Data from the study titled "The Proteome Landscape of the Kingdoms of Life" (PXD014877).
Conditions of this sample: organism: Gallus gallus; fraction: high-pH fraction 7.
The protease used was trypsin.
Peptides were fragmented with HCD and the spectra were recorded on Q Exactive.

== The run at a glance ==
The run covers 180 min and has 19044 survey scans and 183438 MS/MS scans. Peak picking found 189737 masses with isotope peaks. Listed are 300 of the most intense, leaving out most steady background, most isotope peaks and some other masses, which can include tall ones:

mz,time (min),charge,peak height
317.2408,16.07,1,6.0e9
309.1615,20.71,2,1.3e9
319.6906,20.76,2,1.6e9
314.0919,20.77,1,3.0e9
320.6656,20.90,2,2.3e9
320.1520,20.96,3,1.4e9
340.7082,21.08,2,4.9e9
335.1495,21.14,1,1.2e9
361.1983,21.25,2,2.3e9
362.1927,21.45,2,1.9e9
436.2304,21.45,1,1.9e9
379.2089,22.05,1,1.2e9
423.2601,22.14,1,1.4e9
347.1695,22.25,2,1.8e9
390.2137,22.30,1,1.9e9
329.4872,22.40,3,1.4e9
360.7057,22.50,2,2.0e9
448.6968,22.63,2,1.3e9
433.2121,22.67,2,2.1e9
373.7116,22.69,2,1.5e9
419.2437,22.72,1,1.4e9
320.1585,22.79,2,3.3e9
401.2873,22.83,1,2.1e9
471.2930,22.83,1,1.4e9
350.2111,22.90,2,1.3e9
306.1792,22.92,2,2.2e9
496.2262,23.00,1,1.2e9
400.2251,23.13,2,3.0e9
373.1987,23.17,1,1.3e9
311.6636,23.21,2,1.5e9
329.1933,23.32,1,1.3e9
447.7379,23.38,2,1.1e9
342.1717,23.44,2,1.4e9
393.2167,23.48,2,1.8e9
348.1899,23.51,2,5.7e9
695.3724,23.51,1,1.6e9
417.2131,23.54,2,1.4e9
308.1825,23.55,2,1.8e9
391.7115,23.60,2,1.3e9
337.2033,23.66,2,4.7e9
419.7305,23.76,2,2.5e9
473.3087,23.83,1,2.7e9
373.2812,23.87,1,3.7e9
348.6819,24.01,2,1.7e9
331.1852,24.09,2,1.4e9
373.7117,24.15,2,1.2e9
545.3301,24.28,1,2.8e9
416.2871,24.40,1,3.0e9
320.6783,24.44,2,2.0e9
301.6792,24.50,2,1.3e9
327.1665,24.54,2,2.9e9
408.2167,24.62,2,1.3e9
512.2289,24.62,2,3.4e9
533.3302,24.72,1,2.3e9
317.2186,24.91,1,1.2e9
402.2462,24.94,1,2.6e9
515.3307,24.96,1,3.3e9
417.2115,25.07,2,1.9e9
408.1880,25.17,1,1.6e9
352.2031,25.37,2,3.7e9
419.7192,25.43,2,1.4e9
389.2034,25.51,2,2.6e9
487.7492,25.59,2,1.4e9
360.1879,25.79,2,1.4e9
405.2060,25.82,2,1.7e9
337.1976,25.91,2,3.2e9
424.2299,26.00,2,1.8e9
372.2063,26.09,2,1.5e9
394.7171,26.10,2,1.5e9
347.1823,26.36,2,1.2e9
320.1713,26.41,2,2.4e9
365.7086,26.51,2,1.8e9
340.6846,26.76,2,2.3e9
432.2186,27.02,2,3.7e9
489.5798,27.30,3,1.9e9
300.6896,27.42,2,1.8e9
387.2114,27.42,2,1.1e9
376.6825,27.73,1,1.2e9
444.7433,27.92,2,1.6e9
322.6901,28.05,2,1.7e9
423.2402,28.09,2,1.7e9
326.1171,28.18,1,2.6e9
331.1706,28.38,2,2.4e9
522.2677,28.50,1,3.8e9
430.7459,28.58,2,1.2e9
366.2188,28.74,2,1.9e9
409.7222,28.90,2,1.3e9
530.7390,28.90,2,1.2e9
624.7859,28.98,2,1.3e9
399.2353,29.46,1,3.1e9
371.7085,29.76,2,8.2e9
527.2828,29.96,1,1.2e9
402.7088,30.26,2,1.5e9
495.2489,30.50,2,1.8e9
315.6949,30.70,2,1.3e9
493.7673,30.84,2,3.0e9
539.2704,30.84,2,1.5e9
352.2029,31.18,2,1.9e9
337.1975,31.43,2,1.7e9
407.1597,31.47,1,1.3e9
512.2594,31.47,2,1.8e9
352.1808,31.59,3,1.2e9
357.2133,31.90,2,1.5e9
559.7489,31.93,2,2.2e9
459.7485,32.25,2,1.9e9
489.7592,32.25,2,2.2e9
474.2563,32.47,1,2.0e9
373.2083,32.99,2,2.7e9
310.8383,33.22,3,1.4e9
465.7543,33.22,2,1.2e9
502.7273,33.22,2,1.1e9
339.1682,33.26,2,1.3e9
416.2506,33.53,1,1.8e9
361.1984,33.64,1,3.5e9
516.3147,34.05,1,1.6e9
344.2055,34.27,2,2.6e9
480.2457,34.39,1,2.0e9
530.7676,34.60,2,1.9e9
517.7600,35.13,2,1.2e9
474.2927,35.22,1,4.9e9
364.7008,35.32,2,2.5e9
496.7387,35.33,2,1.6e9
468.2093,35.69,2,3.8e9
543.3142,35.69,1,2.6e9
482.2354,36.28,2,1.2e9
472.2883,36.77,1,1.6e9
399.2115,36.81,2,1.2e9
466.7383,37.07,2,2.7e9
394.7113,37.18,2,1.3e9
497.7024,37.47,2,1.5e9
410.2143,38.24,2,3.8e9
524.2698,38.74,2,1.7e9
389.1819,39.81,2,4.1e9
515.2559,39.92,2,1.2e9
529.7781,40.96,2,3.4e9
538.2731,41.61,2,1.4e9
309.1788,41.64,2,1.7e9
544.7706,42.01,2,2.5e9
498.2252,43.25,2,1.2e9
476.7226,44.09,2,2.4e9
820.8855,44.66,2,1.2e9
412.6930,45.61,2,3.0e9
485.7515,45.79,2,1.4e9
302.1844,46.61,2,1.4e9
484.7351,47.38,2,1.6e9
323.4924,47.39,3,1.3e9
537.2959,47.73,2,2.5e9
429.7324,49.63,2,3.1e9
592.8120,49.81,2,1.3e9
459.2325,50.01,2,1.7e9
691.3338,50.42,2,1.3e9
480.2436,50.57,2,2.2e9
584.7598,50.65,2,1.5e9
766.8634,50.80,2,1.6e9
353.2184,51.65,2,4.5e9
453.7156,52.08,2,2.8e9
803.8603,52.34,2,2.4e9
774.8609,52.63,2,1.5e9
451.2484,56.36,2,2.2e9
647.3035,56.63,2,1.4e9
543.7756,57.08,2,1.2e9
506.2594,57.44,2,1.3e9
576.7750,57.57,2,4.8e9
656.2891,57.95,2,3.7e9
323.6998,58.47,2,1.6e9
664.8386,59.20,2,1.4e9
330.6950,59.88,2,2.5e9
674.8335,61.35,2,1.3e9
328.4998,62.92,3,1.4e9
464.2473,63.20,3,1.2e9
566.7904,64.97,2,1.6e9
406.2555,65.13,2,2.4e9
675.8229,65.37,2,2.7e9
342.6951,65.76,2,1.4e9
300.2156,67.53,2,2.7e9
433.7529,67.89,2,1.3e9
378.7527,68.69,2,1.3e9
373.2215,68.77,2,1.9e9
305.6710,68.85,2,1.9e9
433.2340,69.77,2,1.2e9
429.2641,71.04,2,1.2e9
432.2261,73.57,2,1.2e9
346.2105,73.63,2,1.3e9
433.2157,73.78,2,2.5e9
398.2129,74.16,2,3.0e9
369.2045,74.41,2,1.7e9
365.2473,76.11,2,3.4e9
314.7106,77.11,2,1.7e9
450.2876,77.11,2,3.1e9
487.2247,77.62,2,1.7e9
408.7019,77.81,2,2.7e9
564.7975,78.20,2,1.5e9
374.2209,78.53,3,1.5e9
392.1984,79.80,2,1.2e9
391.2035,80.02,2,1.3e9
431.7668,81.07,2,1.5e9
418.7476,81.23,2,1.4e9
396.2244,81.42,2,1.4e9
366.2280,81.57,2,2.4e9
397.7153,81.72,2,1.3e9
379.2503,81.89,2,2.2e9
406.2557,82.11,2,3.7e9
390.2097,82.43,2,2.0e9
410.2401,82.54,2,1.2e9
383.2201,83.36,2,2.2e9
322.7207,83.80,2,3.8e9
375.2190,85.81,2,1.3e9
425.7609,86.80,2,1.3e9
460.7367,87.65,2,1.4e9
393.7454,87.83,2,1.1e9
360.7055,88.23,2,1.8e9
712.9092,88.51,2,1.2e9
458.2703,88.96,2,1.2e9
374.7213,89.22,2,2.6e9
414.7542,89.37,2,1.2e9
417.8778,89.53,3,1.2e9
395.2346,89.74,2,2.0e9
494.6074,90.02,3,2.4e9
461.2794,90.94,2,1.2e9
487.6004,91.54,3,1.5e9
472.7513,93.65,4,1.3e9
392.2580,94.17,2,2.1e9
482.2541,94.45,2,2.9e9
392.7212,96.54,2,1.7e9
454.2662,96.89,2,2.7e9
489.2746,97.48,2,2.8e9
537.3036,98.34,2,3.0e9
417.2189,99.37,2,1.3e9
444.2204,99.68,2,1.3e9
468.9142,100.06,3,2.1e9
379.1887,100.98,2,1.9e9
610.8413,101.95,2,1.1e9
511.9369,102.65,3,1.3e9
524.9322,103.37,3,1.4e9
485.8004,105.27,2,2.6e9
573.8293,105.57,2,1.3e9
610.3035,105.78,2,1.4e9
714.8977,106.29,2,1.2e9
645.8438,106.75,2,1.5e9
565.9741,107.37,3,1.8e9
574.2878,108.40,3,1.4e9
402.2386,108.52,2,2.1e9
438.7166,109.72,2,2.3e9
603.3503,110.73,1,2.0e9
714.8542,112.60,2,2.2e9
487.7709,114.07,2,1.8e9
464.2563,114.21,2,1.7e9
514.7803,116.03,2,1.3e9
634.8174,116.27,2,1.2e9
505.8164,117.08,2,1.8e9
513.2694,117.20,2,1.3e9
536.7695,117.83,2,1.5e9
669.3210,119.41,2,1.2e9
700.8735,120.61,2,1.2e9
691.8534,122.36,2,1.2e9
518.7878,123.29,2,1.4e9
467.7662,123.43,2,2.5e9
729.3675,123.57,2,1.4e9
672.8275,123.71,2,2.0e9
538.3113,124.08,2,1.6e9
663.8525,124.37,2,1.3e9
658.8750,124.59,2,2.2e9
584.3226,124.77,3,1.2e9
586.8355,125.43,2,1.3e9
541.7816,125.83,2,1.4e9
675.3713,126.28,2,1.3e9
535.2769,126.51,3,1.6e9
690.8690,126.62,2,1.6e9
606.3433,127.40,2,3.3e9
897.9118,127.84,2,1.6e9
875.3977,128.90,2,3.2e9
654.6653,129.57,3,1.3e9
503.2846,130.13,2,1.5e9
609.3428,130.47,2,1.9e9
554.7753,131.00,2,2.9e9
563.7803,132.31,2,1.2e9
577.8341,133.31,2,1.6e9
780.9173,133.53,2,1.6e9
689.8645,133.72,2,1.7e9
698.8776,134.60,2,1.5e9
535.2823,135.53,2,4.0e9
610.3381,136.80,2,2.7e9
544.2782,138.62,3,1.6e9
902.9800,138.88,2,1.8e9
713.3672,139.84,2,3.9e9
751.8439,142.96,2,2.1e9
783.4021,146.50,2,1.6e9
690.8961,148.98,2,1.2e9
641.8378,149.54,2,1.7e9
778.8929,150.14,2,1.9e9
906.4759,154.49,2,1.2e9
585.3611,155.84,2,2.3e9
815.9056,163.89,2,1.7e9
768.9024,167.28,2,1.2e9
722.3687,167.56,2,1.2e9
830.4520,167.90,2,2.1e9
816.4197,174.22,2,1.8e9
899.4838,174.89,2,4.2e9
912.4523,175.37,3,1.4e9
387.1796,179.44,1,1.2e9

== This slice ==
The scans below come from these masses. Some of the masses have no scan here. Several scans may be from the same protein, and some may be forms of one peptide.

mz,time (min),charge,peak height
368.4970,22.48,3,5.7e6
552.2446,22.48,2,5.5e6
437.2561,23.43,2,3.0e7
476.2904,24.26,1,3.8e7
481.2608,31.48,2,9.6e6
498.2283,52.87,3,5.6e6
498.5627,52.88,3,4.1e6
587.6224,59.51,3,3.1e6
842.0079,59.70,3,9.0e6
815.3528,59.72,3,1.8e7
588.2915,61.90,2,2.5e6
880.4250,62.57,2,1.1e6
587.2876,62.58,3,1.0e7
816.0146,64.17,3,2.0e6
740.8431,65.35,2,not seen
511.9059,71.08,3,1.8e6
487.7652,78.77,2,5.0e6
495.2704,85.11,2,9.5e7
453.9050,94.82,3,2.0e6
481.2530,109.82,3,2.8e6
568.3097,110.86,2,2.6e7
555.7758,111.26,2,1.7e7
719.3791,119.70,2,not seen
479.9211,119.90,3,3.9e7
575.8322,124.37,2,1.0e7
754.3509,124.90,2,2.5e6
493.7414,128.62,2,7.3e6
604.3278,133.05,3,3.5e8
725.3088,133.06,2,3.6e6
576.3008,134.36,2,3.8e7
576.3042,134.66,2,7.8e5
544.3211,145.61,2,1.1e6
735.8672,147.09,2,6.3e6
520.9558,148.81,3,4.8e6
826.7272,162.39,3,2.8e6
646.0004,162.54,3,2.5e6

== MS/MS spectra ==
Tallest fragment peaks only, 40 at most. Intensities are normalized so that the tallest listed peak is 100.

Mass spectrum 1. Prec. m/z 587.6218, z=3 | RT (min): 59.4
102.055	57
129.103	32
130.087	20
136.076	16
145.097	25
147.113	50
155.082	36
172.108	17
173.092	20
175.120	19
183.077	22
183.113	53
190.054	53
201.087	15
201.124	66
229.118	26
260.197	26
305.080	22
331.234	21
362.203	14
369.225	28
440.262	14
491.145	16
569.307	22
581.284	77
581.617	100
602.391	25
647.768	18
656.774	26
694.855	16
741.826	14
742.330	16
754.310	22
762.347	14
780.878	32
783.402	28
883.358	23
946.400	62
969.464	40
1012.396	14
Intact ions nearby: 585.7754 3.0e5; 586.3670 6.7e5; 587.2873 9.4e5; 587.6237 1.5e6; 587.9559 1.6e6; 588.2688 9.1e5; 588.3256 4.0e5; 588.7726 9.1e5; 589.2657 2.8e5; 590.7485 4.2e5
Matched peaks: 147.113: y1 +K | 260.197: y2 +L | 331.234: y3 +A | 602.391: y6 +ATV | 694.855: y13++ | 780.878: y15++ +GN[Deamidated] | 129.103: y1-H2O | 130.087: y1-NH3 | 183.077: b2-NH3 | 754.310: b8-NH3 | 883.358: b9-NH3 | 1012.396: b10-NH3 | 656.774: b13-H2O++ | 741.826: b15-H2O++ | 172.108: a2 | 581.284: precursor-H2O+++ | 581.617: precursor-NH3+++ | 145.097: internal AT-CO | 155.082: internal AT-H2O | 173.092: internal AT | 183.113: internal TV-H2O | 201.087: internal EA | 201.124: internal TV | 102.055: immonium E | 742.330: b15-H2O++ isotope
Leading candidate: QAGN[Deamidated]GRGEEEEATVALK via the M+1 peak
Probability: 0.85
Source protein: Zinc finger CCHC-type containing 9 (ZCCHC9, A0A8V0XZQ3)

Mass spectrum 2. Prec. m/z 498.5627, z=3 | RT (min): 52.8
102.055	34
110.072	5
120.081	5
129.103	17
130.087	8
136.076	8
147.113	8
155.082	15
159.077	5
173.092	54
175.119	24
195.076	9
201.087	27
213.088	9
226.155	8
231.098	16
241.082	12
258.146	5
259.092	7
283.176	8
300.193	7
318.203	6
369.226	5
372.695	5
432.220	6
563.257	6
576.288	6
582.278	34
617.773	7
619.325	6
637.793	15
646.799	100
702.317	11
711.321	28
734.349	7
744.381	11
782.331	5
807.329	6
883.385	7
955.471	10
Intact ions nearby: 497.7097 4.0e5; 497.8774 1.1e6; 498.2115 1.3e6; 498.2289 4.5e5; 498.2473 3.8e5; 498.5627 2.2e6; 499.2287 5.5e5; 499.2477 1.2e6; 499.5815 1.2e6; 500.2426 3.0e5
Matched peaks: 175.119: y1 +R | 432.220: y3 +QE | 563.257: y4 +M | 807.329: y6 +DE | 582.278: y9++ +SLR | 646.799: y10++ +E | 711.321: y11++ +E | 201.087: b2 +AE | 637.793: y10-H2O++ | 702.317: y11-H2O++ | 173.092: a2 | 231.098: internal EE-CO | 241.082: internal EE-H2O | 259.092: internal EE | 102.055: immonium E
Leading candidate: AEESLRDEMQER via the M+1 peak
Probability: 0.99
Source protein: TRAF3 interacting protein 3 (TRAF3IP3, A0A8V1AFD1)

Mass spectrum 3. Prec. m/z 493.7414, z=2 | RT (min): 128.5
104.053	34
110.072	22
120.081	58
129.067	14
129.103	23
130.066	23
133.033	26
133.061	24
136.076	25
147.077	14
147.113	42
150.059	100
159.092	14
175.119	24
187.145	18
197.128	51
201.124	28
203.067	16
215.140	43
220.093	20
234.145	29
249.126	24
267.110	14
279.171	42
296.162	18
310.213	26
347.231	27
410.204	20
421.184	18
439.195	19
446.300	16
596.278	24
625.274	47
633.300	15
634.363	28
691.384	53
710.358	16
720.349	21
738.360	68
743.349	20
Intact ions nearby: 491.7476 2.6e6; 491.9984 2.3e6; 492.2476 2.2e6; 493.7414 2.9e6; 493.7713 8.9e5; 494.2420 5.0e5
Matched peaks: 150.059: y1 +M | 249.126: y2 +V | 267.110: b2 +EH | 439.195: b4 +TA | 625.274: b5 +W | 738.360: b6 +L | 421.184: b4-H2O | 720.349: b6-H2O | 104.053: immonium M | 110.072: immonium H | 159.092: immonium W
Leading candidate: EHTAWLVM
Probability: 0.98
Source protein: Serine/threonine-protein kinase TAO3 (TAOK3, A0A3Q2TRY2) (or a close relative)

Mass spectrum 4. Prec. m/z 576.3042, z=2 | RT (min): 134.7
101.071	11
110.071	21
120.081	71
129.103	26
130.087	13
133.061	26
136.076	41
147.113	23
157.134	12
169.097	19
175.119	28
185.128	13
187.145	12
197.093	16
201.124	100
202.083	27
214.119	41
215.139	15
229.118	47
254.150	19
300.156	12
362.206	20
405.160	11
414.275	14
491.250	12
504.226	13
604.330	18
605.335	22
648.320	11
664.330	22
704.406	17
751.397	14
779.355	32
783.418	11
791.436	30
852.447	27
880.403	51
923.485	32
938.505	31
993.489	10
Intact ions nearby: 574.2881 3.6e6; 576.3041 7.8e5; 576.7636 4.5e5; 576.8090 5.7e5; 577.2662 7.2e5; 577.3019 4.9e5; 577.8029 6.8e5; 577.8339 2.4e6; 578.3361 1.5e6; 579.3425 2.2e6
Matched peaks: 147.113: y1 +K | 362.206: y3 +SQ | 491.250: y4 +E | 604.330: y5 +L | 751.397: y6 +F | 852.447: y7 +T | 923.485: y8 +A | 229.118: b2 +DL | 300.156: b3 +A | 129.103: y1-H2O | 130.087: y1-NH3 | 201.124: a2 | 101.071: immonium Q | 120.081: immonium F
Leading candidate: DLATFLESQK
Probability: 0.90
Source protein: Serine/threonine-protein kinase TAO3 (TAOK3, A0A3Q2TRY2)

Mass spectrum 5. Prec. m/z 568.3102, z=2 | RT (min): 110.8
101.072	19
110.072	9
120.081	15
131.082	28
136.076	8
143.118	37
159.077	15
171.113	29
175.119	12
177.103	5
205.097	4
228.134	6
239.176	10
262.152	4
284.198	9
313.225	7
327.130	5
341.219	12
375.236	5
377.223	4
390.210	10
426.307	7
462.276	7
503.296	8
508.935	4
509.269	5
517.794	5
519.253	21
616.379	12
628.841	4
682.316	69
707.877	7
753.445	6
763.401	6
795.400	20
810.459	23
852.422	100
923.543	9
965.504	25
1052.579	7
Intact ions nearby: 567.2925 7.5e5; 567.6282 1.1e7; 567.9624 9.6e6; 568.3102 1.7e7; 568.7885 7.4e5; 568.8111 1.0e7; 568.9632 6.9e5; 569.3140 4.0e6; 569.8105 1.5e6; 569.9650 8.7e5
Matched peaks: 175.119: y1 +R | 262.152: y2 +S | 390.210: y3 +Q | 519.253: y4 +E | 682.316: y5 +Y | 795.400: y6 +L | 852.422: y7 +G | 965.504: y8 +L | 171.113: b2 +GL | 284.198: b3 +L | 341.219: b4 +G | 143.118: a2 | 313.225: a4 | 101.072: immonium Q | 136.076: immonium Y
Leading candidate: GLLGLYEQSR
Probability: 0.99
Source protein: Mitogen-activated protein kinase kinase kinase kinase (LOC107055388, A0A8V0Y9Q1)

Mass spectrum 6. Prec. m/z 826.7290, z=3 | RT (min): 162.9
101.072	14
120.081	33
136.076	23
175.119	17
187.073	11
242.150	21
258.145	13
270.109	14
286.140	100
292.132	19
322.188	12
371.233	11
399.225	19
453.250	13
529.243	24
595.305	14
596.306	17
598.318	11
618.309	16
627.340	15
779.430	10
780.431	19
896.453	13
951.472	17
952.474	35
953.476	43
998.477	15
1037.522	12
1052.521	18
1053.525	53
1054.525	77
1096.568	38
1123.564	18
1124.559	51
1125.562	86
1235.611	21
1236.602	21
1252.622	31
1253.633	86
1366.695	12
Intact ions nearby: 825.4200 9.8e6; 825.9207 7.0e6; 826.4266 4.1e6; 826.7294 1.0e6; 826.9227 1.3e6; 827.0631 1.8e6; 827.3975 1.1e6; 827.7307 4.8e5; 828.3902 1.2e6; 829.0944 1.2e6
Matched peaks: no ion series assigned
Leading candidate: no reliable match
Some peaks fit a peptide that may have been co-isolated: ADVIQATGDAIC[Carbamidomethyl]IFR [z=2] - 175.119: y1 | 187.073: b2 | 286.140: b3 | 322.188: y2 | 399.225: b4 | 595.305: y4 | 598.318: b6 | 951.472: y8 | 1052.521: y9

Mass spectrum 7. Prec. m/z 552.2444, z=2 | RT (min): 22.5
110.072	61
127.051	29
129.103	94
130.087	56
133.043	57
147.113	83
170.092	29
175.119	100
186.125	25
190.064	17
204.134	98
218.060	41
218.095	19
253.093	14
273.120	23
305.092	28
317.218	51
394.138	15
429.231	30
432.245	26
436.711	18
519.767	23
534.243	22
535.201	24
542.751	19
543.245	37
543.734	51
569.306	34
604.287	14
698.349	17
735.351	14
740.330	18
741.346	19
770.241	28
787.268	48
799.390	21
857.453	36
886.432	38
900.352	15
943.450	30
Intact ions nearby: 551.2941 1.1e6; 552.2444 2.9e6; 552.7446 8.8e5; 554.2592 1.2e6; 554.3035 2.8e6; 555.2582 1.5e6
Matched peaks: 147.113: y1 +K | 204.134: y2 +G | 317.218: y3 +I | 432.245: y4 +D | 569.306: y5 +H | 698.349: y6 +E | 799.390: y7 +T | 886.432: y8 +S | 943.450: y9 +G | 218.060: b2 +C[Carbamidomethyl]G | 305.092: b3 +S | 787.268: b7 | 394.138: b7++ | 900.352: b8 +I | 129.103: y1-H2O | 130.087: y1-NH3 | 186.125: y2-H2O | 133.043: a1 | 190.064: a2 | 543.734: precursor-NH3++ | 253.093: internal HD | 110.072: immonium H
Leading candidate: C[Carbamidomethyl]GSTEHDIGK
Probability: 0.99
Source protein: Zinc finger CCHC-type containing 9 (ZCCHC9, A0A8V0XZQ3)

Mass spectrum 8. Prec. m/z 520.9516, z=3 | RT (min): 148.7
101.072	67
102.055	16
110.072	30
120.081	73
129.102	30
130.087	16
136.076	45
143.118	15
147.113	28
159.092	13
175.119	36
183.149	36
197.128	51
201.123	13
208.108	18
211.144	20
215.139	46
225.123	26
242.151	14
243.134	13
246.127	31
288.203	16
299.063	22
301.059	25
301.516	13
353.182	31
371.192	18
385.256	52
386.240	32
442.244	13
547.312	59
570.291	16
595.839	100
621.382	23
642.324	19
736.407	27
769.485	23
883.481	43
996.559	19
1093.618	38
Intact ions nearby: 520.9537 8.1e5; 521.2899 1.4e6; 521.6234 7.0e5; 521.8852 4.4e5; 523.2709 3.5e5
Matched peaks: 175.119: y1 +R | 288.203: y2 +L | 385.256: y3 +P | 621.382: y5 +VH | 736.407: y6 +D | 883.481: y7 +F | 442.244: y7++ | 996.559: y8 +L | 1093.618: y9 +P | 547.312: y9++ | 595.839: y10++ +P | 243.134: b2 +EL | 371.192: b3 +Q | 225.123: b2-H2O | 353.182: b3-H2O | 102.055: a1 | 215.139: a2 | 183.149: internal PL-CO | 211.144: internal PL | 242.151: internal LQ | 570.291: internal PPLFD | 101.072: immonium Q | 110.072: immonium H | 120.081: immonium F
Leading candidate: ELQPPLFDVHPLR
Probability: 0.90
Source protein: Mitogen-activated protein kinase kinase kinase kinase (LOC107055388, A0A8V0Y9Q1)

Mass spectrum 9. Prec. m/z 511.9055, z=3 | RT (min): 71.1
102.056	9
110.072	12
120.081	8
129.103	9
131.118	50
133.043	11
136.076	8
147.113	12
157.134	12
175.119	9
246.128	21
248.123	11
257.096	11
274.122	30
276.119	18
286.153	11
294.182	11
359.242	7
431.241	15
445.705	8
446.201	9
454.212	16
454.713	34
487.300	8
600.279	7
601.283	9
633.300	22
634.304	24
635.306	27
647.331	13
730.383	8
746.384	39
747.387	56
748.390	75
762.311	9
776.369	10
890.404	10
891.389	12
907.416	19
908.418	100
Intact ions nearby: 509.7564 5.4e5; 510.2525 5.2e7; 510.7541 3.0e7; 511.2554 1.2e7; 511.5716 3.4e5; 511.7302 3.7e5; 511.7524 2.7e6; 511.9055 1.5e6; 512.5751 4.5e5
Matched peaks: 175.119: y1 +R | 359.242: y3 +AL | 487.300: y4 +Q | 647.331: y5 +C[Carbamidomethyl] | 776.369: y6 +E | 102.056: immonium E | 133.043: immonium C(cam)
Leading candidate: LDEAQEAEC[Carbamidomethyl]QALR via the M+1 peak
Probability: 0.90
Source protein: Serine/threonine-protein kinase TAO3 (TAOK3, A0A3Q2TRY2)

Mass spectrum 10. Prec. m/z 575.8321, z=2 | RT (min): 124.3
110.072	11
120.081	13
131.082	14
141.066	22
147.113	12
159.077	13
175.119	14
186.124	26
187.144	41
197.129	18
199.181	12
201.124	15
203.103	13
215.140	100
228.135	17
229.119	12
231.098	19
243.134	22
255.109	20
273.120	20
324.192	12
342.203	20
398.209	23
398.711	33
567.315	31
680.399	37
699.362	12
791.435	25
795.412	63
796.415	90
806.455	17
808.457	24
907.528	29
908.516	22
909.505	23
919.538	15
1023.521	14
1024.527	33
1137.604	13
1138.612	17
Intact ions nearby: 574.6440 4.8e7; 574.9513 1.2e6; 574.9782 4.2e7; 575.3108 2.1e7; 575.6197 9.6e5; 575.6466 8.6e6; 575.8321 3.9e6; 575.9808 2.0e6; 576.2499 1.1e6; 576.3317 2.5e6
Matched peaks: 147.113: y1 +K | 567.315: y5 | 680.399: y6 +L | 808.457: y7 +Q | 907.528: y8 +V | 243.134: b2 +EI | 342.203: b3 +V | 791.435: y7-NH3 | 324.192: b3-H2O | 215.140: a2
Leading candidate: EIVQLSGYLK via the M+1 peak
Probability: 0.99
Source protein: TRAF3 interacting protein 3 (TRAF3IP3, A0A8V1AFD1)

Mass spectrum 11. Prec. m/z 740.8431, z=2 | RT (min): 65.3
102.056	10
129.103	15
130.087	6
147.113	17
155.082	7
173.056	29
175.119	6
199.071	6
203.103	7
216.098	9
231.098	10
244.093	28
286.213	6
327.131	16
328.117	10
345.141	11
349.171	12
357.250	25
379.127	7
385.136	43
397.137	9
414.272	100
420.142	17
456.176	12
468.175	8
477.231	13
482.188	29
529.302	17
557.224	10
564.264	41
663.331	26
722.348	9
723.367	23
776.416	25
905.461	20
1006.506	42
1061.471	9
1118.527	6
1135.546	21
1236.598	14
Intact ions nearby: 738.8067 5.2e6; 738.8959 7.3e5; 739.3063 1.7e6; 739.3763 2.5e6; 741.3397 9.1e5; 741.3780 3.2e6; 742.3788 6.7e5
Matched peaks: 147.113: y1 +K | 349.171: y3 +SD | 477.231: y5 +GA | 564.264: y6 +S | 663.331: y7 +V | 776.416: y8 +L | 905.461: y9 +E | 1006.506: y10 +T | 1135.546: y11 +E | 1236.598: y12 +T | 173.056: b2 +DG | 244.093: b3 +A | 345.141: b4 +T | 129.103: y1-H2O | 130.087: y1-NH3 | 1118.527: y11-NH3 | 327.131: b4-H2O | 456.176: b5-H2O | 557.224: b6-H2O | 216.098: a3 | 203.103: internal TE-CO | 231.098: internal TE | 102.056: immonium E
Leading candidate: DGATETELVSGASDK via the M+1 peak
Probability: 0.99
Source protein: Elongator complex protein 2 (ELP2, A0A8V0XTD3)

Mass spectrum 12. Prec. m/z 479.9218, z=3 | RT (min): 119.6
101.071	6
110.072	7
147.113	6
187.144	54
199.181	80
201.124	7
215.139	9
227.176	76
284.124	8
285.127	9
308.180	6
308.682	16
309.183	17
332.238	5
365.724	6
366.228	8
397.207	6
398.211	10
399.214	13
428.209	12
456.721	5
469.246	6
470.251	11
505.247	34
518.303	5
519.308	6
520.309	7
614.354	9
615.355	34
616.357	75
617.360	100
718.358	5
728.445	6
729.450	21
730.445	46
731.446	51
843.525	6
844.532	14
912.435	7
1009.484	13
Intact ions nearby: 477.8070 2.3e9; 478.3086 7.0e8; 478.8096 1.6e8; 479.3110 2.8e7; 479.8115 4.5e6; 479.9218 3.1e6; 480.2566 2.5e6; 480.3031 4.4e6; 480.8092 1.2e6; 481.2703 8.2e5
Matched peaks: 718.358: y5 | 428.209: y6++ +H | 912.435: y7 +G | 456.721: y7++ | 1009.484: y8 +P | 505.247: y8++ | 215.139: b2 +TL | 187.144: a2 | 110.072: immonium H
Leading candidate: TLTLPGHEDWIR
Probability: 0.90
Source protein: Elongator complex protein 2 (ELP2, A0A8V0XTD3)

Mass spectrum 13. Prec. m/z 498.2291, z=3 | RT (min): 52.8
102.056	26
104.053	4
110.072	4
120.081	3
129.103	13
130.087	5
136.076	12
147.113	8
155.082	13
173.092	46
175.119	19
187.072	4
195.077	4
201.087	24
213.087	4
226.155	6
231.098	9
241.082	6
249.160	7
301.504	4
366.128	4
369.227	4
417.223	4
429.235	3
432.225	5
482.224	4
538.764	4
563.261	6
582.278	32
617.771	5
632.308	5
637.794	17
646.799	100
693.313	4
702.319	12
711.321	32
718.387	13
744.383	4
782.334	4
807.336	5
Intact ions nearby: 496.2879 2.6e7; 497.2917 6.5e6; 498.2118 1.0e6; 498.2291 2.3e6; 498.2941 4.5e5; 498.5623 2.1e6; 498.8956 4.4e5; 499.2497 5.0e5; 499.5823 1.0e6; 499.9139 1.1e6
Matched peaks: 175.119: y1 +R | 432.225: y3 +QE | 563.261: y4 +M | 807.336: y6 +DE | 482.224: y7++ +R | 538.764: y8++ +L | 582.278: y9++ +S | 646.799: y10++ +E | 711.321: y11++ +E | 201.087: b2 +AE | 637.794: y10-H2O++ | 702.319: y11-H2O++ | 173.092: a2 | 102.056: immonium E | 104.053: immonium M
Leading candidate: AEESLRDEMQER
Probability: 0.99
Source protein: TRAF3 interacting protein 3 (TRAF3IP3, A0A8V1AFD1)

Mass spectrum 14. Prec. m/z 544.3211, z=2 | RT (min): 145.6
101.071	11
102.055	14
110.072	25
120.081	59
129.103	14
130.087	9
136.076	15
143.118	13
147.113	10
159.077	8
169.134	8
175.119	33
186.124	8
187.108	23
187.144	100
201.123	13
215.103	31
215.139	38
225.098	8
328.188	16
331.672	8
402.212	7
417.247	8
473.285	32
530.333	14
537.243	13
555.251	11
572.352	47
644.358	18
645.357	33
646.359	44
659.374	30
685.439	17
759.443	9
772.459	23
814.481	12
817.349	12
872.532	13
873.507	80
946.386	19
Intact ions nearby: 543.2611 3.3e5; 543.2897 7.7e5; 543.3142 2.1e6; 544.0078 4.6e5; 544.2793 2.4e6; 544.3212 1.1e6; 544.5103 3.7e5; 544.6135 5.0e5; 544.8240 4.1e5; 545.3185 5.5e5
Matched peaks: 175.119: y1 +R | 417.247: y3 +LE | 530.333: y4 +L | 659.374: y5 +E | 772.459: y6 +L | 873.507: y7 +T | 215.139: b2 +TL | 187.144: a2 | 102.055: immonium E
Leading candidate: TLTLELLER
Probability: 0.95
Source protein: Mitogen-activated protein kinase kinase kinase kinase (LOC107055388, A0A8V0Y9Q1)
Another precursor seems to contribute: HSGSVSFDEIVNIAR [z=3] - 225.098: b2 | 473.285: y4 | 555.251: b6 | 572.352: y5 | 685.439: y6 | 814.481: y7 | 817.349: b8

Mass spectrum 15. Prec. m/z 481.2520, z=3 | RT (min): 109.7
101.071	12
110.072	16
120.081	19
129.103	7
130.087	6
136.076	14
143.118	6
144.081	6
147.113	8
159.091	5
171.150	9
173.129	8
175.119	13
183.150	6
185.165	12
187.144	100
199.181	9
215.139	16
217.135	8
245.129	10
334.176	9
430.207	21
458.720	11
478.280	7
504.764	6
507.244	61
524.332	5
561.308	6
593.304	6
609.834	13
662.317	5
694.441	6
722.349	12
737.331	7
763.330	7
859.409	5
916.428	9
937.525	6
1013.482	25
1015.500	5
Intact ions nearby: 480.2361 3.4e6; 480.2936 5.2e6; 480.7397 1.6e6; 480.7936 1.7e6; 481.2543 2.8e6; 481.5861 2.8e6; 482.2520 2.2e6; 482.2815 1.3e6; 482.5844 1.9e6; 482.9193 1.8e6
Against scan 12, this peptide measures about 3.99 Da heavier. Shared peaks include that scan's b2. Moved by the same mass, divided by the ion's charge: scan 12's y5 to 722.349, y6++ to 430.207, y7 to 916.428, y7++ to 458.720, y8 to 1013.482.
Matched peaks: 175.119: y1 +R | 478.280: y3 +W[Trp->Kynurenin]I | 593.304: y4 +D | 722.349: y5 +E | 859.409: y6 +H | 430.207: y6++ | 916.428: y7 +G | 458.720: y7++ | 1013.482: y8 +P | 507.244: y8++ | 215.139: b2 +TL | 187.144: a2 | 110.072: immonium H | 159.091: immonium W
Leading candidate: TLTLPGHEDW[Trp->Kynurenin]IR
Probability: 0.90
Source protein: Elongator complex protein 2 (ELP2, A0A8V0XTD3)

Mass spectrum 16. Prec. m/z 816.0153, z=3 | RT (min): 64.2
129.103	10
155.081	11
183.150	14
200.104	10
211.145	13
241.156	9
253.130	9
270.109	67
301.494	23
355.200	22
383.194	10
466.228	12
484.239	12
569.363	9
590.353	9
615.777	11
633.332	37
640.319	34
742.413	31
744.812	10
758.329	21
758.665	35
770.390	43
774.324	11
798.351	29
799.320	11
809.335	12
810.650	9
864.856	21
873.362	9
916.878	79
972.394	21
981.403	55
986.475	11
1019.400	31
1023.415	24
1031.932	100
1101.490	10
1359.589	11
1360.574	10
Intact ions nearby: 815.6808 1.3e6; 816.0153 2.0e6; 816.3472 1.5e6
Matched peaks: 633.332: y6 | 770.390: y7 +H | 986.475: y9 +SE | 1101.490: y10 +D | 615.777: y11++ +E | 1359.589: y12 +E | 744.812: y13++ +E | 809.335: y14++ +E | 873.362: y15++ +Q | 916.878: y16++ +S | 981.403: y17++ +E | 1031.932: y18++ +T | 758.329: y20+++ +PL | 270.109: b3 +N[Deamidated]GP | 383.194: b4 +L | 484.239: b5 +T | 864.856: y15-NH3++ | 972.394: y17-H2O++ | 1023.415: y18-NH3++ | 466.228: b5-H2O | 355.200: a4 | 155.081: internal GP | 183.150: internal PL-CO | 211.145: internal PL | 758.665: y20+++ isotope
Leading candidate: N[Deamidated]GPLTESQEEEEDSEHGSNLSR via the M+1 peak
Probability: 0.90
Source protein: Serine/threonine-protein kinase TAO3 (TAOK3, A0A3Q2TRY2)

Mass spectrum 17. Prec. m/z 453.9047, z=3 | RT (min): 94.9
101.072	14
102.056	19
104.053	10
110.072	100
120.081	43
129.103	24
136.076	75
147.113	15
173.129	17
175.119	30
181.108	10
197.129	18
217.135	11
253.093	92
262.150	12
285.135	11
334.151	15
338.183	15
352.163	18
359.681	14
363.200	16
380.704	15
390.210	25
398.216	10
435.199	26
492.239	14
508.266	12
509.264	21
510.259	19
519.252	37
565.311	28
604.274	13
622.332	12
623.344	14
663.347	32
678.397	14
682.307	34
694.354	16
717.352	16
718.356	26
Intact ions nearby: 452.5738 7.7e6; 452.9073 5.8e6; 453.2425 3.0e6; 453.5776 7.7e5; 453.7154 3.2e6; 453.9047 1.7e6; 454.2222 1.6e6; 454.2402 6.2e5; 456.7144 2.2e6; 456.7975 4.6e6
Relative to scan 5, the neutral mass is about 224.09 Da heavier. The peaks in common include that scan's y1, y2, y3, y4 and y5. Shifted by that mass: scan 5's b4 to 565.311 (b6 here).
Matched peaks: 175.119: y1 +R | 262.150: y2 +S | 390.210: y3 +Q | 519.252: y4 +E | 682.307: y5 +Y | 565.311: b6 | 678.397: b7 +L | 101.072: immonium Q | 102.056: immonium E | 110.072: immonium H | 136.076: immonium Y
Leading candidate: SHGLLGLYEQSR
Probability: 0.99
Source protein: Mitogen-activated protein kinase kinase kinase kinase (LOC107055388, A0A8V0Y9Q1)

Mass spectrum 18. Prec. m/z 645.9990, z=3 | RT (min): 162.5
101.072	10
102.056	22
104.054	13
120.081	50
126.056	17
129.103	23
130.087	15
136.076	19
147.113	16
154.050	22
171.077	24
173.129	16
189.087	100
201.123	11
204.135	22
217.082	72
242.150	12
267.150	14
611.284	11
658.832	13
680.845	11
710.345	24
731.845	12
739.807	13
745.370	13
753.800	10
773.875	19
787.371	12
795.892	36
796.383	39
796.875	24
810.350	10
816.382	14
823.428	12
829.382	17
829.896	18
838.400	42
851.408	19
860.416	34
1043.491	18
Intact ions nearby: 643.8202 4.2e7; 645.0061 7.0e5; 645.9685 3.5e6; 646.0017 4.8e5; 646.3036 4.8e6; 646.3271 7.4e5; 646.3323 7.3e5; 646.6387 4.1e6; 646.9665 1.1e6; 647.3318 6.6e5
Matched peaks: 147.113: y1 +K | 710.345: y6 | 823.428: y7 +L | 242.150: b2 +LQ | 129.103: y1-H2O | 130.087: y1-NH3 | 101.072: immonium Q | 102.056: immonium E | 104.054: immonium M | 136.076: immonium Y
Leading candidate: LQLQQEMELLNAYQSK
Probability: 0.90
Source protein: Serine/threonine-protein kinase TAO3 (TAOK3, A0A3Q2TRY2)

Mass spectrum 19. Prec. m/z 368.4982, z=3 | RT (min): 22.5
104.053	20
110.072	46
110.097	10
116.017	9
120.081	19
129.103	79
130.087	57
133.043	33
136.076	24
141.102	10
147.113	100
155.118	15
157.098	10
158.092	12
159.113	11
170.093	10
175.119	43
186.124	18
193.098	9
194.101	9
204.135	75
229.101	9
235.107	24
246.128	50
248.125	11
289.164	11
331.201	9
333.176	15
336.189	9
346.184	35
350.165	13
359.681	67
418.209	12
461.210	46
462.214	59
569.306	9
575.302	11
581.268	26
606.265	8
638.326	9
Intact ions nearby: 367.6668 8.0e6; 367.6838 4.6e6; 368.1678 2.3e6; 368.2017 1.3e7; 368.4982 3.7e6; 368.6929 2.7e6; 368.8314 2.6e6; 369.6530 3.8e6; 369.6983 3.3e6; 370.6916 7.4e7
Same neutral mass as scan 7, in a different charge state and at about the same time. Shared peaks include that scan's y1, y2 and y5.
Matched peaks: 147.113: y1 +K | 204.135: y2 +G | 159.113: y3++ +I | 569.306: y5 +HD | 129.103: y1-H2O | 130.087: y1-NH3 | 186.124: y2-H2O | 133.043: a1 | 110.072: immonium H
Leading candidate: C[Carbamidomethyl]GSTEHDIGK
Probability: 0.90
Source protein: Zinc finger CCHC-type containing 9 (ZCCHC9, A0A8V0XZQ3)

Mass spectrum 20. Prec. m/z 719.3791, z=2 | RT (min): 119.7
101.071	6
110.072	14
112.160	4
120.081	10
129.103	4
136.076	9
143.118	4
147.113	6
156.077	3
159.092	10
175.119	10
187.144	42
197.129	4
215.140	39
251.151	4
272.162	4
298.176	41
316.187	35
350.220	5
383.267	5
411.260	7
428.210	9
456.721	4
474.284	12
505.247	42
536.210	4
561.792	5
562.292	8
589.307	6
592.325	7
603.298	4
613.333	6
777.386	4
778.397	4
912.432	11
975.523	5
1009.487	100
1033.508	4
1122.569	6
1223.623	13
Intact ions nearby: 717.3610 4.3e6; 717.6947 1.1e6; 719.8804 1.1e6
Same neutral mass as scan 12, in a different charge state and at about the same time. Recurring here: scan 12's b2, y6++, y7, y7++, y8 and y8++.
Matched peaks: 175.119: y1 +R | 474.284: y3 +WI | 589.307: y4 +D | 428.210: y6++ +HE | 912.432: y7 +G | 456.721: y7++ | 1009.487: y8 +P | 505.247: y8++ | 1122.569: y9 +L | 561.792: y9++ | 1223.623: y10 +T | 215.140: b2 +TL | 316.187: b3 +T | 197.129: b2-H2O | 298.176: b3-H2O | 411.260: b4-H2O | 187.144: a2 | 536.210: internal PGHED | 110.072: immonium H | 159.092: immonium W
Leading candidate: TLTLPGHEDWIR
Probability: 0.99
Source protein: Elongator complex protein 2 (ELP2, A0A8V0XTD3)

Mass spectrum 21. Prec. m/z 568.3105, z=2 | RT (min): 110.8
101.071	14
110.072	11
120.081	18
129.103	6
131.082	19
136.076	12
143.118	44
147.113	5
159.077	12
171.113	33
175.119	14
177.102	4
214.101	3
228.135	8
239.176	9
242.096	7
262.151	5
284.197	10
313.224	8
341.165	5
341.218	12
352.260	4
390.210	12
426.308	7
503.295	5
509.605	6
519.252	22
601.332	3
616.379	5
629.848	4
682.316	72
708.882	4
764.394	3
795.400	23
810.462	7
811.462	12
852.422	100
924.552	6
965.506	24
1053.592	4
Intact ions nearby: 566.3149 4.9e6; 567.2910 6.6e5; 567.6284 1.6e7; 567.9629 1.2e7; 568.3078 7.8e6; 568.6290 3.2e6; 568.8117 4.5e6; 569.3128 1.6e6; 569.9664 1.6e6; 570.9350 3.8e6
The same precursor as scan 5 and at about the same time. Shared peaks include that scan's y1, y2, y3, y4, y5, y6, y7 and y8.
Matched peaks: 175.119: y1 +R | 262.151: y2 +S | 390.210: y3 +Q | 519.252: y4 +E | 682.316: y5 +Y | 795.400: y6 +L | 852.422: y7 +G | 965.506: y8 +L | 171.113: b2 +GL | 284.197: b3 +L | 341.218: b4 +G | 143.118: a2 | 313.224: a4 | 101.071: immonium Q | 136.076: immonium Y
Leading candidate: GLLGLYEQSR
Probability: 0.99
Source protein: Mitogen-activated protein kinase kinase kinase kinase (LOC107055388, A0A8V0Y9Q1)

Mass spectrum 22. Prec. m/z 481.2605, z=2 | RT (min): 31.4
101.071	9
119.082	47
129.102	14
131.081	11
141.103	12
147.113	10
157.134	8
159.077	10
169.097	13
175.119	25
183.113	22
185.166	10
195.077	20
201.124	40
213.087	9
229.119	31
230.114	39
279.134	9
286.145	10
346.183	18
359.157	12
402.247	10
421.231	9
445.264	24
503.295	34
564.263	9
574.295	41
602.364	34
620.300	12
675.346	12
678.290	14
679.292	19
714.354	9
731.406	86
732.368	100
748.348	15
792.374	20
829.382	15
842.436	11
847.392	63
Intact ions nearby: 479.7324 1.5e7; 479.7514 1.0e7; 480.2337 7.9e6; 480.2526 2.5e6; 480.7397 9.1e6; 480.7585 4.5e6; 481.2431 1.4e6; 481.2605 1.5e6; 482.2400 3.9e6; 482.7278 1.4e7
Matched peaks: 175.119: y1 +R | 402.247: y3 +VQ | 503.295: y4 +T | 602.364: y5 +V | 731.406: y6 +E | 230.114: b2 +TQ | 359.157: b3 +E | 842.436: y7-NH3 | 421.231: y7-H2O++ | 213.087: b2-NH3 | 101.071: immonium Q
Leading candidate: TQEVTVQR via the M+1 peak
Probability: 0.99
Source protein: TRAF3 interacting protein 3 (TRAF3IP3, A0A8V1AFD1)

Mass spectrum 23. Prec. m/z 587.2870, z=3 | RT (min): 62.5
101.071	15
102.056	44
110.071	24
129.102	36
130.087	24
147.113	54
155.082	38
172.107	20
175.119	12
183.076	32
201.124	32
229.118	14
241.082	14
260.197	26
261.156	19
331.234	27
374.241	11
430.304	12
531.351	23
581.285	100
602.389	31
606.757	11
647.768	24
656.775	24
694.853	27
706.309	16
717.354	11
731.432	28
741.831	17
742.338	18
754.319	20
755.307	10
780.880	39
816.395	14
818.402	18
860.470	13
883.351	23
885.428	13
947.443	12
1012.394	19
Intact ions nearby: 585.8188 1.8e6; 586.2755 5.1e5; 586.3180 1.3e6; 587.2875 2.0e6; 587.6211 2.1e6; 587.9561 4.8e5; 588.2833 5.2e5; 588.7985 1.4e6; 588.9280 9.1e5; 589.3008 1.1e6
Matched peaks: 147.113: y1 +K | 260.197: y2 +L | 331.234: y3 +A | 430.304: y4 +V | 531.351: y5 +T | 602.389: y6 +A | 731.432: y7 +E | 860.470: y8 +E | 694.853: y13++ | 780.880: y15++ +GN[Deamidated] | 816.395: y16++ +A | 129.102: y1-H2O | 130.087: y1-NH3 | 183.076: b2-NH3 | 754.319: b8-NH3 | 883.351: b9-NH3 | 1012.394: b10-NH3 | 656.775: b13-H2O++ | 706.309: b14-H2O++ | 741.831: b15-H2O++ | 101.071: a1 | 172.107: a2 | 581.285: precursor-H2O+++ | 201.124: internal TV | 102.056: immonium E | 742.338: b15-H2O++ isotope
Leading candidate: QAGN[Deamidated]GRGEEEEATVALK
Probability: 0.90
Source protein: Zinc finger CCHC-type containing 9 (ZCCHC9, A0A8V0XZQ3)

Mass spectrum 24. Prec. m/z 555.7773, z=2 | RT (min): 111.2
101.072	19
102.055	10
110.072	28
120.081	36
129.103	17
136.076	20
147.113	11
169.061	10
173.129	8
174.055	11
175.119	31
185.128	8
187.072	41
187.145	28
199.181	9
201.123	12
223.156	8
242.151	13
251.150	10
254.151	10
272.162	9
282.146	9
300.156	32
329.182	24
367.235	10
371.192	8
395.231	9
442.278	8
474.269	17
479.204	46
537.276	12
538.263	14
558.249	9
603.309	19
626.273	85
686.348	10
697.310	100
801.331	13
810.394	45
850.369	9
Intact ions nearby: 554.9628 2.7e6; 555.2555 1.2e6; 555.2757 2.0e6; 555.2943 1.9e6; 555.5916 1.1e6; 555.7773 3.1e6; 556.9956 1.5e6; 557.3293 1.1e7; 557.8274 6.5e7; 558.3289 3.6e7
Matched peaks: 175.119: y1 +R | 479.204: y4 +GSC[Carbamidomethyl] | 626.273: y5 +F | 697.310: y6 +A | 810.394: y7 +L | 187.072: b2 +EG | 300.156: b3 +L | 169.061: b2-H2O | 282.146: b3-H2O | 395.231: b4-H2O | 102.055: a1 | 272.162: a3 | 185.128: internal LA | 120.081: immonium F
Leading candidate: EGLLAFGSC[Carbamidomethyl]R via the M+1 peak
Probability: 0.99
Source protein: Elongator complex protein 2 (ELP2, A0A8V0XTD3)

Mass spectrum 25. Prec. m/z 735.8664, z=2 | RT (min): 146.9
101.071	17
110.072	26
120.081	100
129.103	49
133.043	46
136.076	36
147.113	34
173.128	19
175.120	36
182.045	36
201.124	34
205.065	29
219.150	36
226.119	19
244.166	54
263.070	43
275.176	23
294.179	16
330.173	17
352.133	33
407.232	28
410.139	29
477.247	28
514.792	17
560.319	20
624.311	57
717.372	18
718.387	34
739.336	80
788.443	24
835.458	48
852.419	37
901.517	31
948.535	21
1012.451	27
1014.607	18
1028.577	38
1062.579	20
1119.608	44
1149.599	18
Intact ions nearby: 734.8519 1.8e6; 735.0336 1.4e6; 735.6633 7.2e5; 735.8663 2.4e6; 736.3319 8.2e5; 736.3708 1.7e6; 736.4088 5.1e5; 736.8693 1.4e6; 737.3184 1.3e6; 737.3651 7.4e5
Matched peaks: 147.113: y1 +K | 244.166: y2 +P | 407.232: y3 +Y | 835.458: y7 | 948.535: y8 +L | 1062.579: y9 +N | 1119.608: y10 +G | 205.065: b2 +M[Oxidation]G | 352.133: b3 +F | 129.103: y1-H2O | 120.081: immonium F | 136.076: immonium Y
Leading candidate: M[Oxidation]GFGNLVTLDYPK
Probability: 0.99
Source protein: Serine/threonine-protein kinase TAO3 (TAOK3, A0A3Q2TRY2)
Another precursor seems to contribute: DM[Oxidation]FLKPDLGC[Carbamidomethyl]C[Carbamidomethyl]LDFSTNR [z=3] - 175.120: y1 | 263.070: b2 | 410.139: b3 | 624.311: y5 | 739.336: y6 | 852.419: y7 | 1012.451: y8

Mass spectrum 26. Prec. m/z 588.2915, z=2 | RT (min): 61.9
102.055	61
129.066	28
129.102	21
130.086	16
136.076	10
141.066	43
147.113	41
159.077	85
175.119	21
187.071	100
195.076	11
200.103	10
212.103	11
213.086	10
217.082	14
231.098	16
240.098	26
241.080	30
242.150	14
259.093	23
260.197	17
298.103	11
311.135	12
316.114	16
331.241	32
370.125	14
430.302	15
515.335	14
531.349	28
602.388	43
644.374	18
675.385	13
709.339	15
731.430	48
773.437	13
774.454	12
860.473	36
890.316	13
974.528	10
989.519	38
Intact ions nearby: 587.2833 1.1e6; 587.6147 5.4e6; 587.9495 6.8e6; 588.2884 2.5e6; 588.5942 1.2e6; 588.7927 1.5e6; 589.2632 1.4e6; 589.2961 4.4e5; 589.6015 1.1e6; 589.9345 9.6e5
Compared with scan 23, the neutral mass is about 584.27 Da lighter. Recurring here: scan 23's y1, y2, y4, y5, y6, y7 and y8.
Matched peaks: 147.113: y1 +K | 260.197: y2 +L | 430.302: y4 +VA | 531.349: y5 +T | 602.388: y6 +A | 731.430: y7 +E | 860.473: y8 +E | 989.519: y9 +E | 187.071: b2 +GE | 316.114: b3 +E | 129.102: y1-H2O | 130.086: y1-NH3 | 298.103: b3-H2O | 159.077: a2 | 231.098: internal EE-CO | 241.080: internal EE-H2O | 259.093: internal EE | 102.055: immonium E
Leading candidate: GEEEEATVALK
Probability: 0.99
Source protein: Zinc finger CCHC-type containing 9 (ZCCHC9, A0A8V0XZQ3)

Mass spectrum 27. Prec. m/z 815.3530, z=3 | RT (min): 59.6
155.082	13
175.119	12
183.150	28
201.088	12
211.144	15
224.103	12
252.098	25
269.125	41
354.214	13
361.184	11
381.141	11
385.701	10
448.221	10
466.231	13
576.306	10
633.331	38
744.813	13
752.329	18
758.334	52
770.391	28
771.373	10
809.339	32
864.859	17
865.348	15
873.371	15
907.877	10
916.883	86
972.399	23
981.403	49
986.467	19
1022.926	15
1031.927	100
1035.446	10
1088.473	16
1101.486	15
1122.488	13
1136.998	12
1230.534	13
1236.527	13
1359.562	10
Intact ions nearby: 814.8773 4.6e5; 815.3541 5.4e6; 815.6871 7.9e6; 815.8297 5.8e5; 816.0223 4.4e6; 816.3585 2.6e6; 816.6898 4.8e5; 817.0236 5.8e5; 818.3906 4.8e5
Matched peaks: 175.119: y1 +R | 576.306: y5 | 633.331: y6 +G | 770.391: y7 +H | 385.701: y7++ | 986.467: y9 +SE | 1101.486: y10 +D | 1230.534: y11 +E | 1359.562: y12 +E | 744.813: y13++ +E | 809.339: y14++ +E | 873.371: y15++ +Q | 916.883: y16++ +S | 981.403: y17++ +E | 1031.927: y18++ +T | 1088.473: y19++ +L | 1136.998: y20++ +P | 758.334: y20+++ | 269.125: b3 +NGP | 864.859: y15-NH3++ | 907.877: y16-H2O++ | 972.399: y17-H2O++ | 1022.926: y18-H2O++ | 252.098: b3-NH3 | 466.231: b5-NH3 | 155.082: internal GP | 183.150: internal PL-CO | 211.144: internal PL
Leading candidate: NGPLTESQEEEEDSEHGSNLSR
Probability: 0.99
Source protein: Serine/threonine-protein kinase TAO3 (TAOK3, A0A3Q2TRY2)

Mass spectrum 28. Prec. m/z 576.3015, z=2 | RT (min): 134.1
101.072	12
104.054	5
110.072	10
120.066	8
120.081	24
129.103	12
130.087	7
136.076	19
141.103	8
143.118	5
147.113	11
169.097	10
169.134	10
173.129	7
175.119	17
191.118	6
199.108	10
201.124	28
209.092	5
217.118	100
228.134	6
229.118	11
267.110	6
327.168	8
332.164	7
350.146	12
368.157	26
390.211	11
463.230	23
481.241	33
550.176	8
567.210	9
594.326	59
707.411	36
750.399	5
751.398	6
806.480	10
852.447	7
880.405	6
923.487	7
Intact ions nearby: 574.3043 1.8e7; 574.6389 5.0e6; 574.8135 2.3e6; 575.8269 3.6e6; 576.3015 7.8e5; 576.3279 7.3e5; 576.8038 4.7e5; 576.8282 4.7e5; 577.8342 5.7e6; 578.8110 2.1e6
Same precursor as scan 4. Recurring here: scan 4's b2, y1, y6, y7 and y8.
Matched peaks: 147.113: y1 +K | 751.398: y6 | 852.447: y7 +T | 923.487: y8 +A | 229.118: b2 +DL | 129.103: y1-H2O | 130.087: y1-NH3 | 201.124: a2 | 101.072: immonium Q | 120.081: immonium F
Leading candidate: DLATFLESQK
Probability: 0.90
Source protein: Serine/threonine-protein kinase TAO3 (TAOK3, A0A3Q2TRY2)

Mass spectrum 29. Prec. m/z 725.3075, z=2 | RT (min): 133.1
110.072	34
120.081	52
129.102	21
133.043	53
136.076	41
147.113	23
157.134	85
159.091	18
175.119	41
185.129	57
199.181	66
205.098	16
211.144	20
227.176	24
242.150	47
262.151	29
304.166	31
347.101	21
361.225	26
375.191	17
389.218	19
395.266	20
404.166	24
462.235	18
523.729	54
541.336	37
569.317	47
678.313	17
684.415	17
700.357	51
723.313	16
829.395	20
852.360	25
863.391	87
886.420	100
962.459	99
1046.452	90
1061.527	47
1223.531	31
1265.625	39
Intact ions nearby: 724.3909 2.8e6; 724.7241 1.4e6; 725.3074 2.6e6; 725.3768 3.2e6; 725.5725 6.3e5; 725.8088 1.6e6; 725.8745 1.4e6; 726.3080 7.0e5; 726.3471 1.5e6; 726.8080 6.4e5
Matched peaks: 175.119: y1 +R | 262.151: y2 +S | 569.317: y5 +GHL | 700.357: y6 +M | 829.395: y7 +E | 886.420: y8 +G | 1046.452: y9 +C[Carbamidomethyl] | 523.729: y9++ | 404.166: b3 +C[Pyro-carbamidomethyl]FI | 347.101: internal C[Carbamidomethyl]GE | 110.072: immonium H | 120.081: immonium F | 133.043: immonium C(cam)
Leading candidate: C[Pyro-carbamidomethyl]FIC[Carbamidomethyl]GEMGHLSR
Probability: 0.70
Source protein: Zinc finger CCHC-type containing 9 (ZCCHC9, A0A8V0XZQ3), if the peptide is right

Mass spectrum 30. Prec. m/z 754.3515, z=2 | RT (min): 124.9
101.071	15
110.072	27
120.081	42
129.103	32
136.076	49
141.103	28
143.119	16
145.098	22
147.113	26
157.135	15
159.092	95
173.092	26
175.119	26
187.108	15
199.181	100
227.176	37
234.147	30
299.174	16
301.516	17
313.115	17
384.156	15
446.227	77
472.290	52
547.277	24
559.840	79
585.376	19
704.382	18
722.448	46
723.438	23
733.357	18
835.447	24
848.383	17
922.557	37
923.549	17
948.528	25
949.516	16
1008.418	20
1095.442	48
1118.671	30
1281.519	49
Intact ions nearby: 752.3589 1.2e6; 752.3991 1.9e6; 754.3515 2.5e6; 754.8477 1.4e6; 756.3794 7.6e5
Matched peaks: 147.113: y1 +K | 234.147: y2 +S | 446.227: y4 +PD | 547.277: y5 +T | 733.357: y6 +W | 848.383: y7 +D | 1008.418: y8 +C[Carbamidomethyl] | 1095.442: y9 +S | 1281.519: y10 +W | 227.176: b2 +II | 129.103: y1-H2O | 199.181: a2 | 159.092: immonium W
Leading candidate: IIWSC[Carbamidomethyl]DWTPDSK
Probability: 0.99
Source protein: Elongator complex protein 2 (ELP2, A0A8V0XTD3)
Another precursor seems to contribute: VSSDPVSIHLPLSR [z=2] - 175.119: y1 | 187.108: b2 | 472.290: y4 | 585.376: y5 | 922.557: y8 | 1118.671: y10

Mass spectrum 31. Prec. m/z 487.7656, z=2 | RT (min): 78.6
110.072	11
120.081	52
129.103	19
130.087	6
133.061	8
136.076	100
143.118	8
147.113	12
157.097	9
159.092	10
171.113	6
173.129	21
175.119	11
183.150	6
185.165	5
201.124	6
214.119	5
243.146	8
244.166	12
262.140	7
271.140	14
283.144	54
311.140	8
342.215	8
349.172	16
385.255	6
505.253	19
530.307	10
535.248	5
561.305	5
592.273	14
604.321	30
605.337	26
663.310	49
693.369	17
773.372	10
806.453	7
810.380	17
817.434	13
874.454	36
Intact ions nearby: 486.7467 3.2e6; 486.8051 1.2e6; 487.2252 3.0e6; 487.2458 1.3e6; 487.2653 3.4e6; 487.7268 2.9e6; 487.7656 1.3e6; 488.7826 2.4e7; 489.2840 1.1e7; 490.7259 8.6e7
Matched peaks: 175.119: y1 +R | 505.253: y4 +SWG | 604.321: y5 +V | 817.434: y8 +GGV | 874.454: y9 +G | 157.097: b2 +VG | 214.119: b3 +G | 271.140: b4 +G | 129.103: a2 | 243.146: a4 | 159.092: immonium W
Leading candidate: VGGGVVSWGR via the M+1 peak
Probability: 0.99
Source protein: Elongator complex protein 2 (ELP2, A0A8V0XTD3)

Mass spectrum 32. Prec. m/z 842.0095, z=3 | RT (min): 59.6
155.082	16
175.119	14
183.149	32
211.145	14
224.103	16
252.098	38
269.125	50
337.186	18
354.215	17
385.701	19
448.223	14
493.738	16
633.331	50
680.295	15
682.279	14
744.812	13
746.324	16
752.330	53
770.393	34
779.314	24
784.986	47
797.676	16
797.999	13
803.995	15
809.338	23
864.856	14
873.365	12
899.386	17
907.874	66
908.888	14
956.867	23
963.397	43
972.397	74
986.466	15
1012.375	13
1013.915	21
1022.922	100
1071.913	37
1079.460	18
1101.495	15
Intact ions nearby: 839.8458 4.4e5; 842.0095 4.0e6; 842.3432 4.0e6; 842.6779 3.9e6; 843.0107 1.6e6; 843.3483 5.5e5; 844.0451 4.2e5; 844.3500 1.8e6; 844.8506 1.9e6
Compared with scan 27, this peptide measures about 79.97 Da heavier. The peaks in common include scan 27's y6, y7, y7++, y9, y10, y13++, y14++ and y15++. Shifted by that mass, divided by the ion's charge: that scan's y16++ to 956.867, y18++ to 1071.913, y20+++ to 784.986.
Matched peaks: 175.119: y1 +R | 633.331: y6 | 770.393: y7 +H | 385.701: y7++ | 986.466: y9 +SE | 493.738: y9++ | 1101.495: y10 +D | 680.295: y12++ +EE | 744.812: y13++ +E | 809.338: y14++ +E | 873.365: y15++ +Q | 956.867: y16++ +S[Phospho] | 1071.913: y18++ +TE | 784.986: y20+++ +PL | 803.995: y21+++ +G | 269.125: b3 +NGP | 864.856: y15-NH3++ | 907.874: y16-H3PO4++ | 972.397: y17-H3PO4++ | 1012.375: y17-H2O++ | 1022.922: y18-H3PO4++ | 1079.460: y19-H3PO4++ | 252.098: b3-NH3 | 155.082: internal GP | 183.149: internal PL-CO | 211.145: internal PL
Leading candidate: NGPLTES[Phospho]QEEEEDSEHGSNLSR
Probability: 0.98
Source protein: Serine/threonine-protein kinase TAO3 (TAOK3, A0A3Q2TRY2)

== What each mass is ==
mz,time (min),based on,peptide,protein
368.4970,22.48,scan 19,C[Carbamidomethyl]GSTEHDIGK,ZCCHC9
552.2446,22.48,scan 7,C[Carbamidomethyl]GSTEHDIGK,ZCCHC9
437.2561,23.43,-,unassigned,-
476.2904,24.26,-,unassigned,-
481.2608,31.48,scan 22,TQEVTVQR via the M+1 peak,TRAF3IP3
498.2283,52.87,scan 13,AEESLRDEMQER,TRAF3IP3
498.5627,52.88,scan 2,AEESLRDEMQER via the M+1 peak,TRAF3IP3
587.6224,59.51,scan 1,QAGN[Deamidated]GRGEEEEATVALK via the M+1 peak,ZCCHC9
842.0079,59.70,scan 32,NGPLTES[Phospho]QEEEEDSEHGSNLSR,TAOK3
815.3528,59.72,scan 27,NGPLTESQEEEEDSEHGSNLSR,TAOK3
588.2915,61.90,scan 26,GEEEEATVALK,ZCCHC9
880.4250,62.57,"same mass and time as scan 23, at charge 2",QAGN[Deamidated]GRGEEEEATVALK,ZCCHC9
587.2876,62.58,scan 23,QAGN[Deamidated]GRGEEEEATVALK,ZCCHC9
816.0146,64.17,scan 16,N[Deamidated]GPLTESQEEEEDSEHGSNLSR via the M+1 peak,TAOK3
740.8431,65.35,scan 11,DGATETELVSGASDK via the M+1 peak,ELP2
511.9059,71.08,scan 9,LDEAQEAEC[Carbamidomethyl]QALR via the M+1 peak,TAOK3
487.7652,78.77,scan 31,VGGGVVSWGR via the M+1 peak,ELP2
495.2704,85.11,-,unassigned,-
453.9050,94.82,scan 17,SHGLLGLYEQSR,Mitogen-activated protein kinase kinase kinase kinase (A0A8V0Y9Q1)
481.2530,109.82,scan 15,TLTLPGHEDW[Trp->Kynurenin]IR,ELP2
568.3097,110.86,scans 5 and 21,GLLGLYEQSR,Mitogen-activated protein kinase kinase kinase kinase (A0A8V0Y9Q1)
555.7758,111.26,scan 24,EGLLAFGSC[Carbamidomethyl]R via the M+1 peak,ELP2
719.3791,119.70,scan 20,TLTLPGHEDWIR,ELP2
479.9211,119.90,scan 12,TLTLPGHEDWIR,ELP2
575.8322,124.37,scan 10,EIVQLSGYLK via the M+1 peak,TRAF3IP3
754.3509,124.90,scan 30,IIWSC[Carbamidomethyl]DWTPDSK,ELP2
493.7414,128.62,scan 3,EHTAWLVM,TAOK3 (or a close relative)
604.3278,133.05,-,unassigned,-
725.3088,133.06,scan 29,C[Pyro-carbamidomethyl]FIC[Carbamidomethyl]GEMGHLSR (uncertain),"ZCCHC9, if the peptide is right"
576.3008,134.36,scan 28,DLATFLESQK,TAOK3
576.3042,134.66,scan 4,DLATFLESQK,TAOK3
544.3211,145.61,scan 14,TLTLELLER,Mitogen-activated protein kinase kinase kinase kinase (A0A8V0Y9Q1)
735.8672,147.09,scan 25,M[Oxidation]GFGNLVTLDYPK,TAOK3
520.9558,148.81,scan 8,ELQPPLFDVHPLR,Mitogen-activated protein kinase kinase kinase kinase (A0A8V0Y9Q1)
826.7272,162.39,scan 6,unassigned,-
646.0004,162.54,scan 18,LQLQQEMELLNAYQSK,TAOK3

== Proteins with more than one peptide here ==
- Scans 1, 7, 19, 23 and 26: 3 peptides of Zinc finger CCHC-type containing 9 (ZCCHC9, A0A8V0XZQ3). These scans cover residues 57-73 and 134-143 of its 254 residues. Scan 29 may belong here too.
- Scans 2, 10, 13 and 22: 3 peptides of TRAF3 interacting protein 3 (TRAF3IP3, A0A8V1AFD1). These scans cover residues 144-153, 380-387 and 417-428 of its 555 residues.
- Scans 3, 4, 9, 16, 18, 25, 27, 28 and 32: 6 peptides of Serine/threonine-protein kinase TAO3 (TAOK3, A0A3Q2TRY2). These scans cover residues 94-101, 318-339, 544-553, 787-815 and 882-894 of its 898 residues. 1 of the peptides could also come from a close relative.
- Scans 5, 8, 14, 17 and 21: 4 peptides of Mitogen-activated protein kinase kinase kinase kinase (LOC107055388, A0A8V0Y9Q1). These scans cover residues 210-222, 282-290 and 570-581 of its 826 residues.
- Scans 11, 12, 15, 20, 24, 30 and 31: 5 peptides of Elongator complex protein 2 (ELP2, A0A8V0XTD3). These scans cover residues 17-36, 69-83, 201-212 and 668-679 of its 826 residues.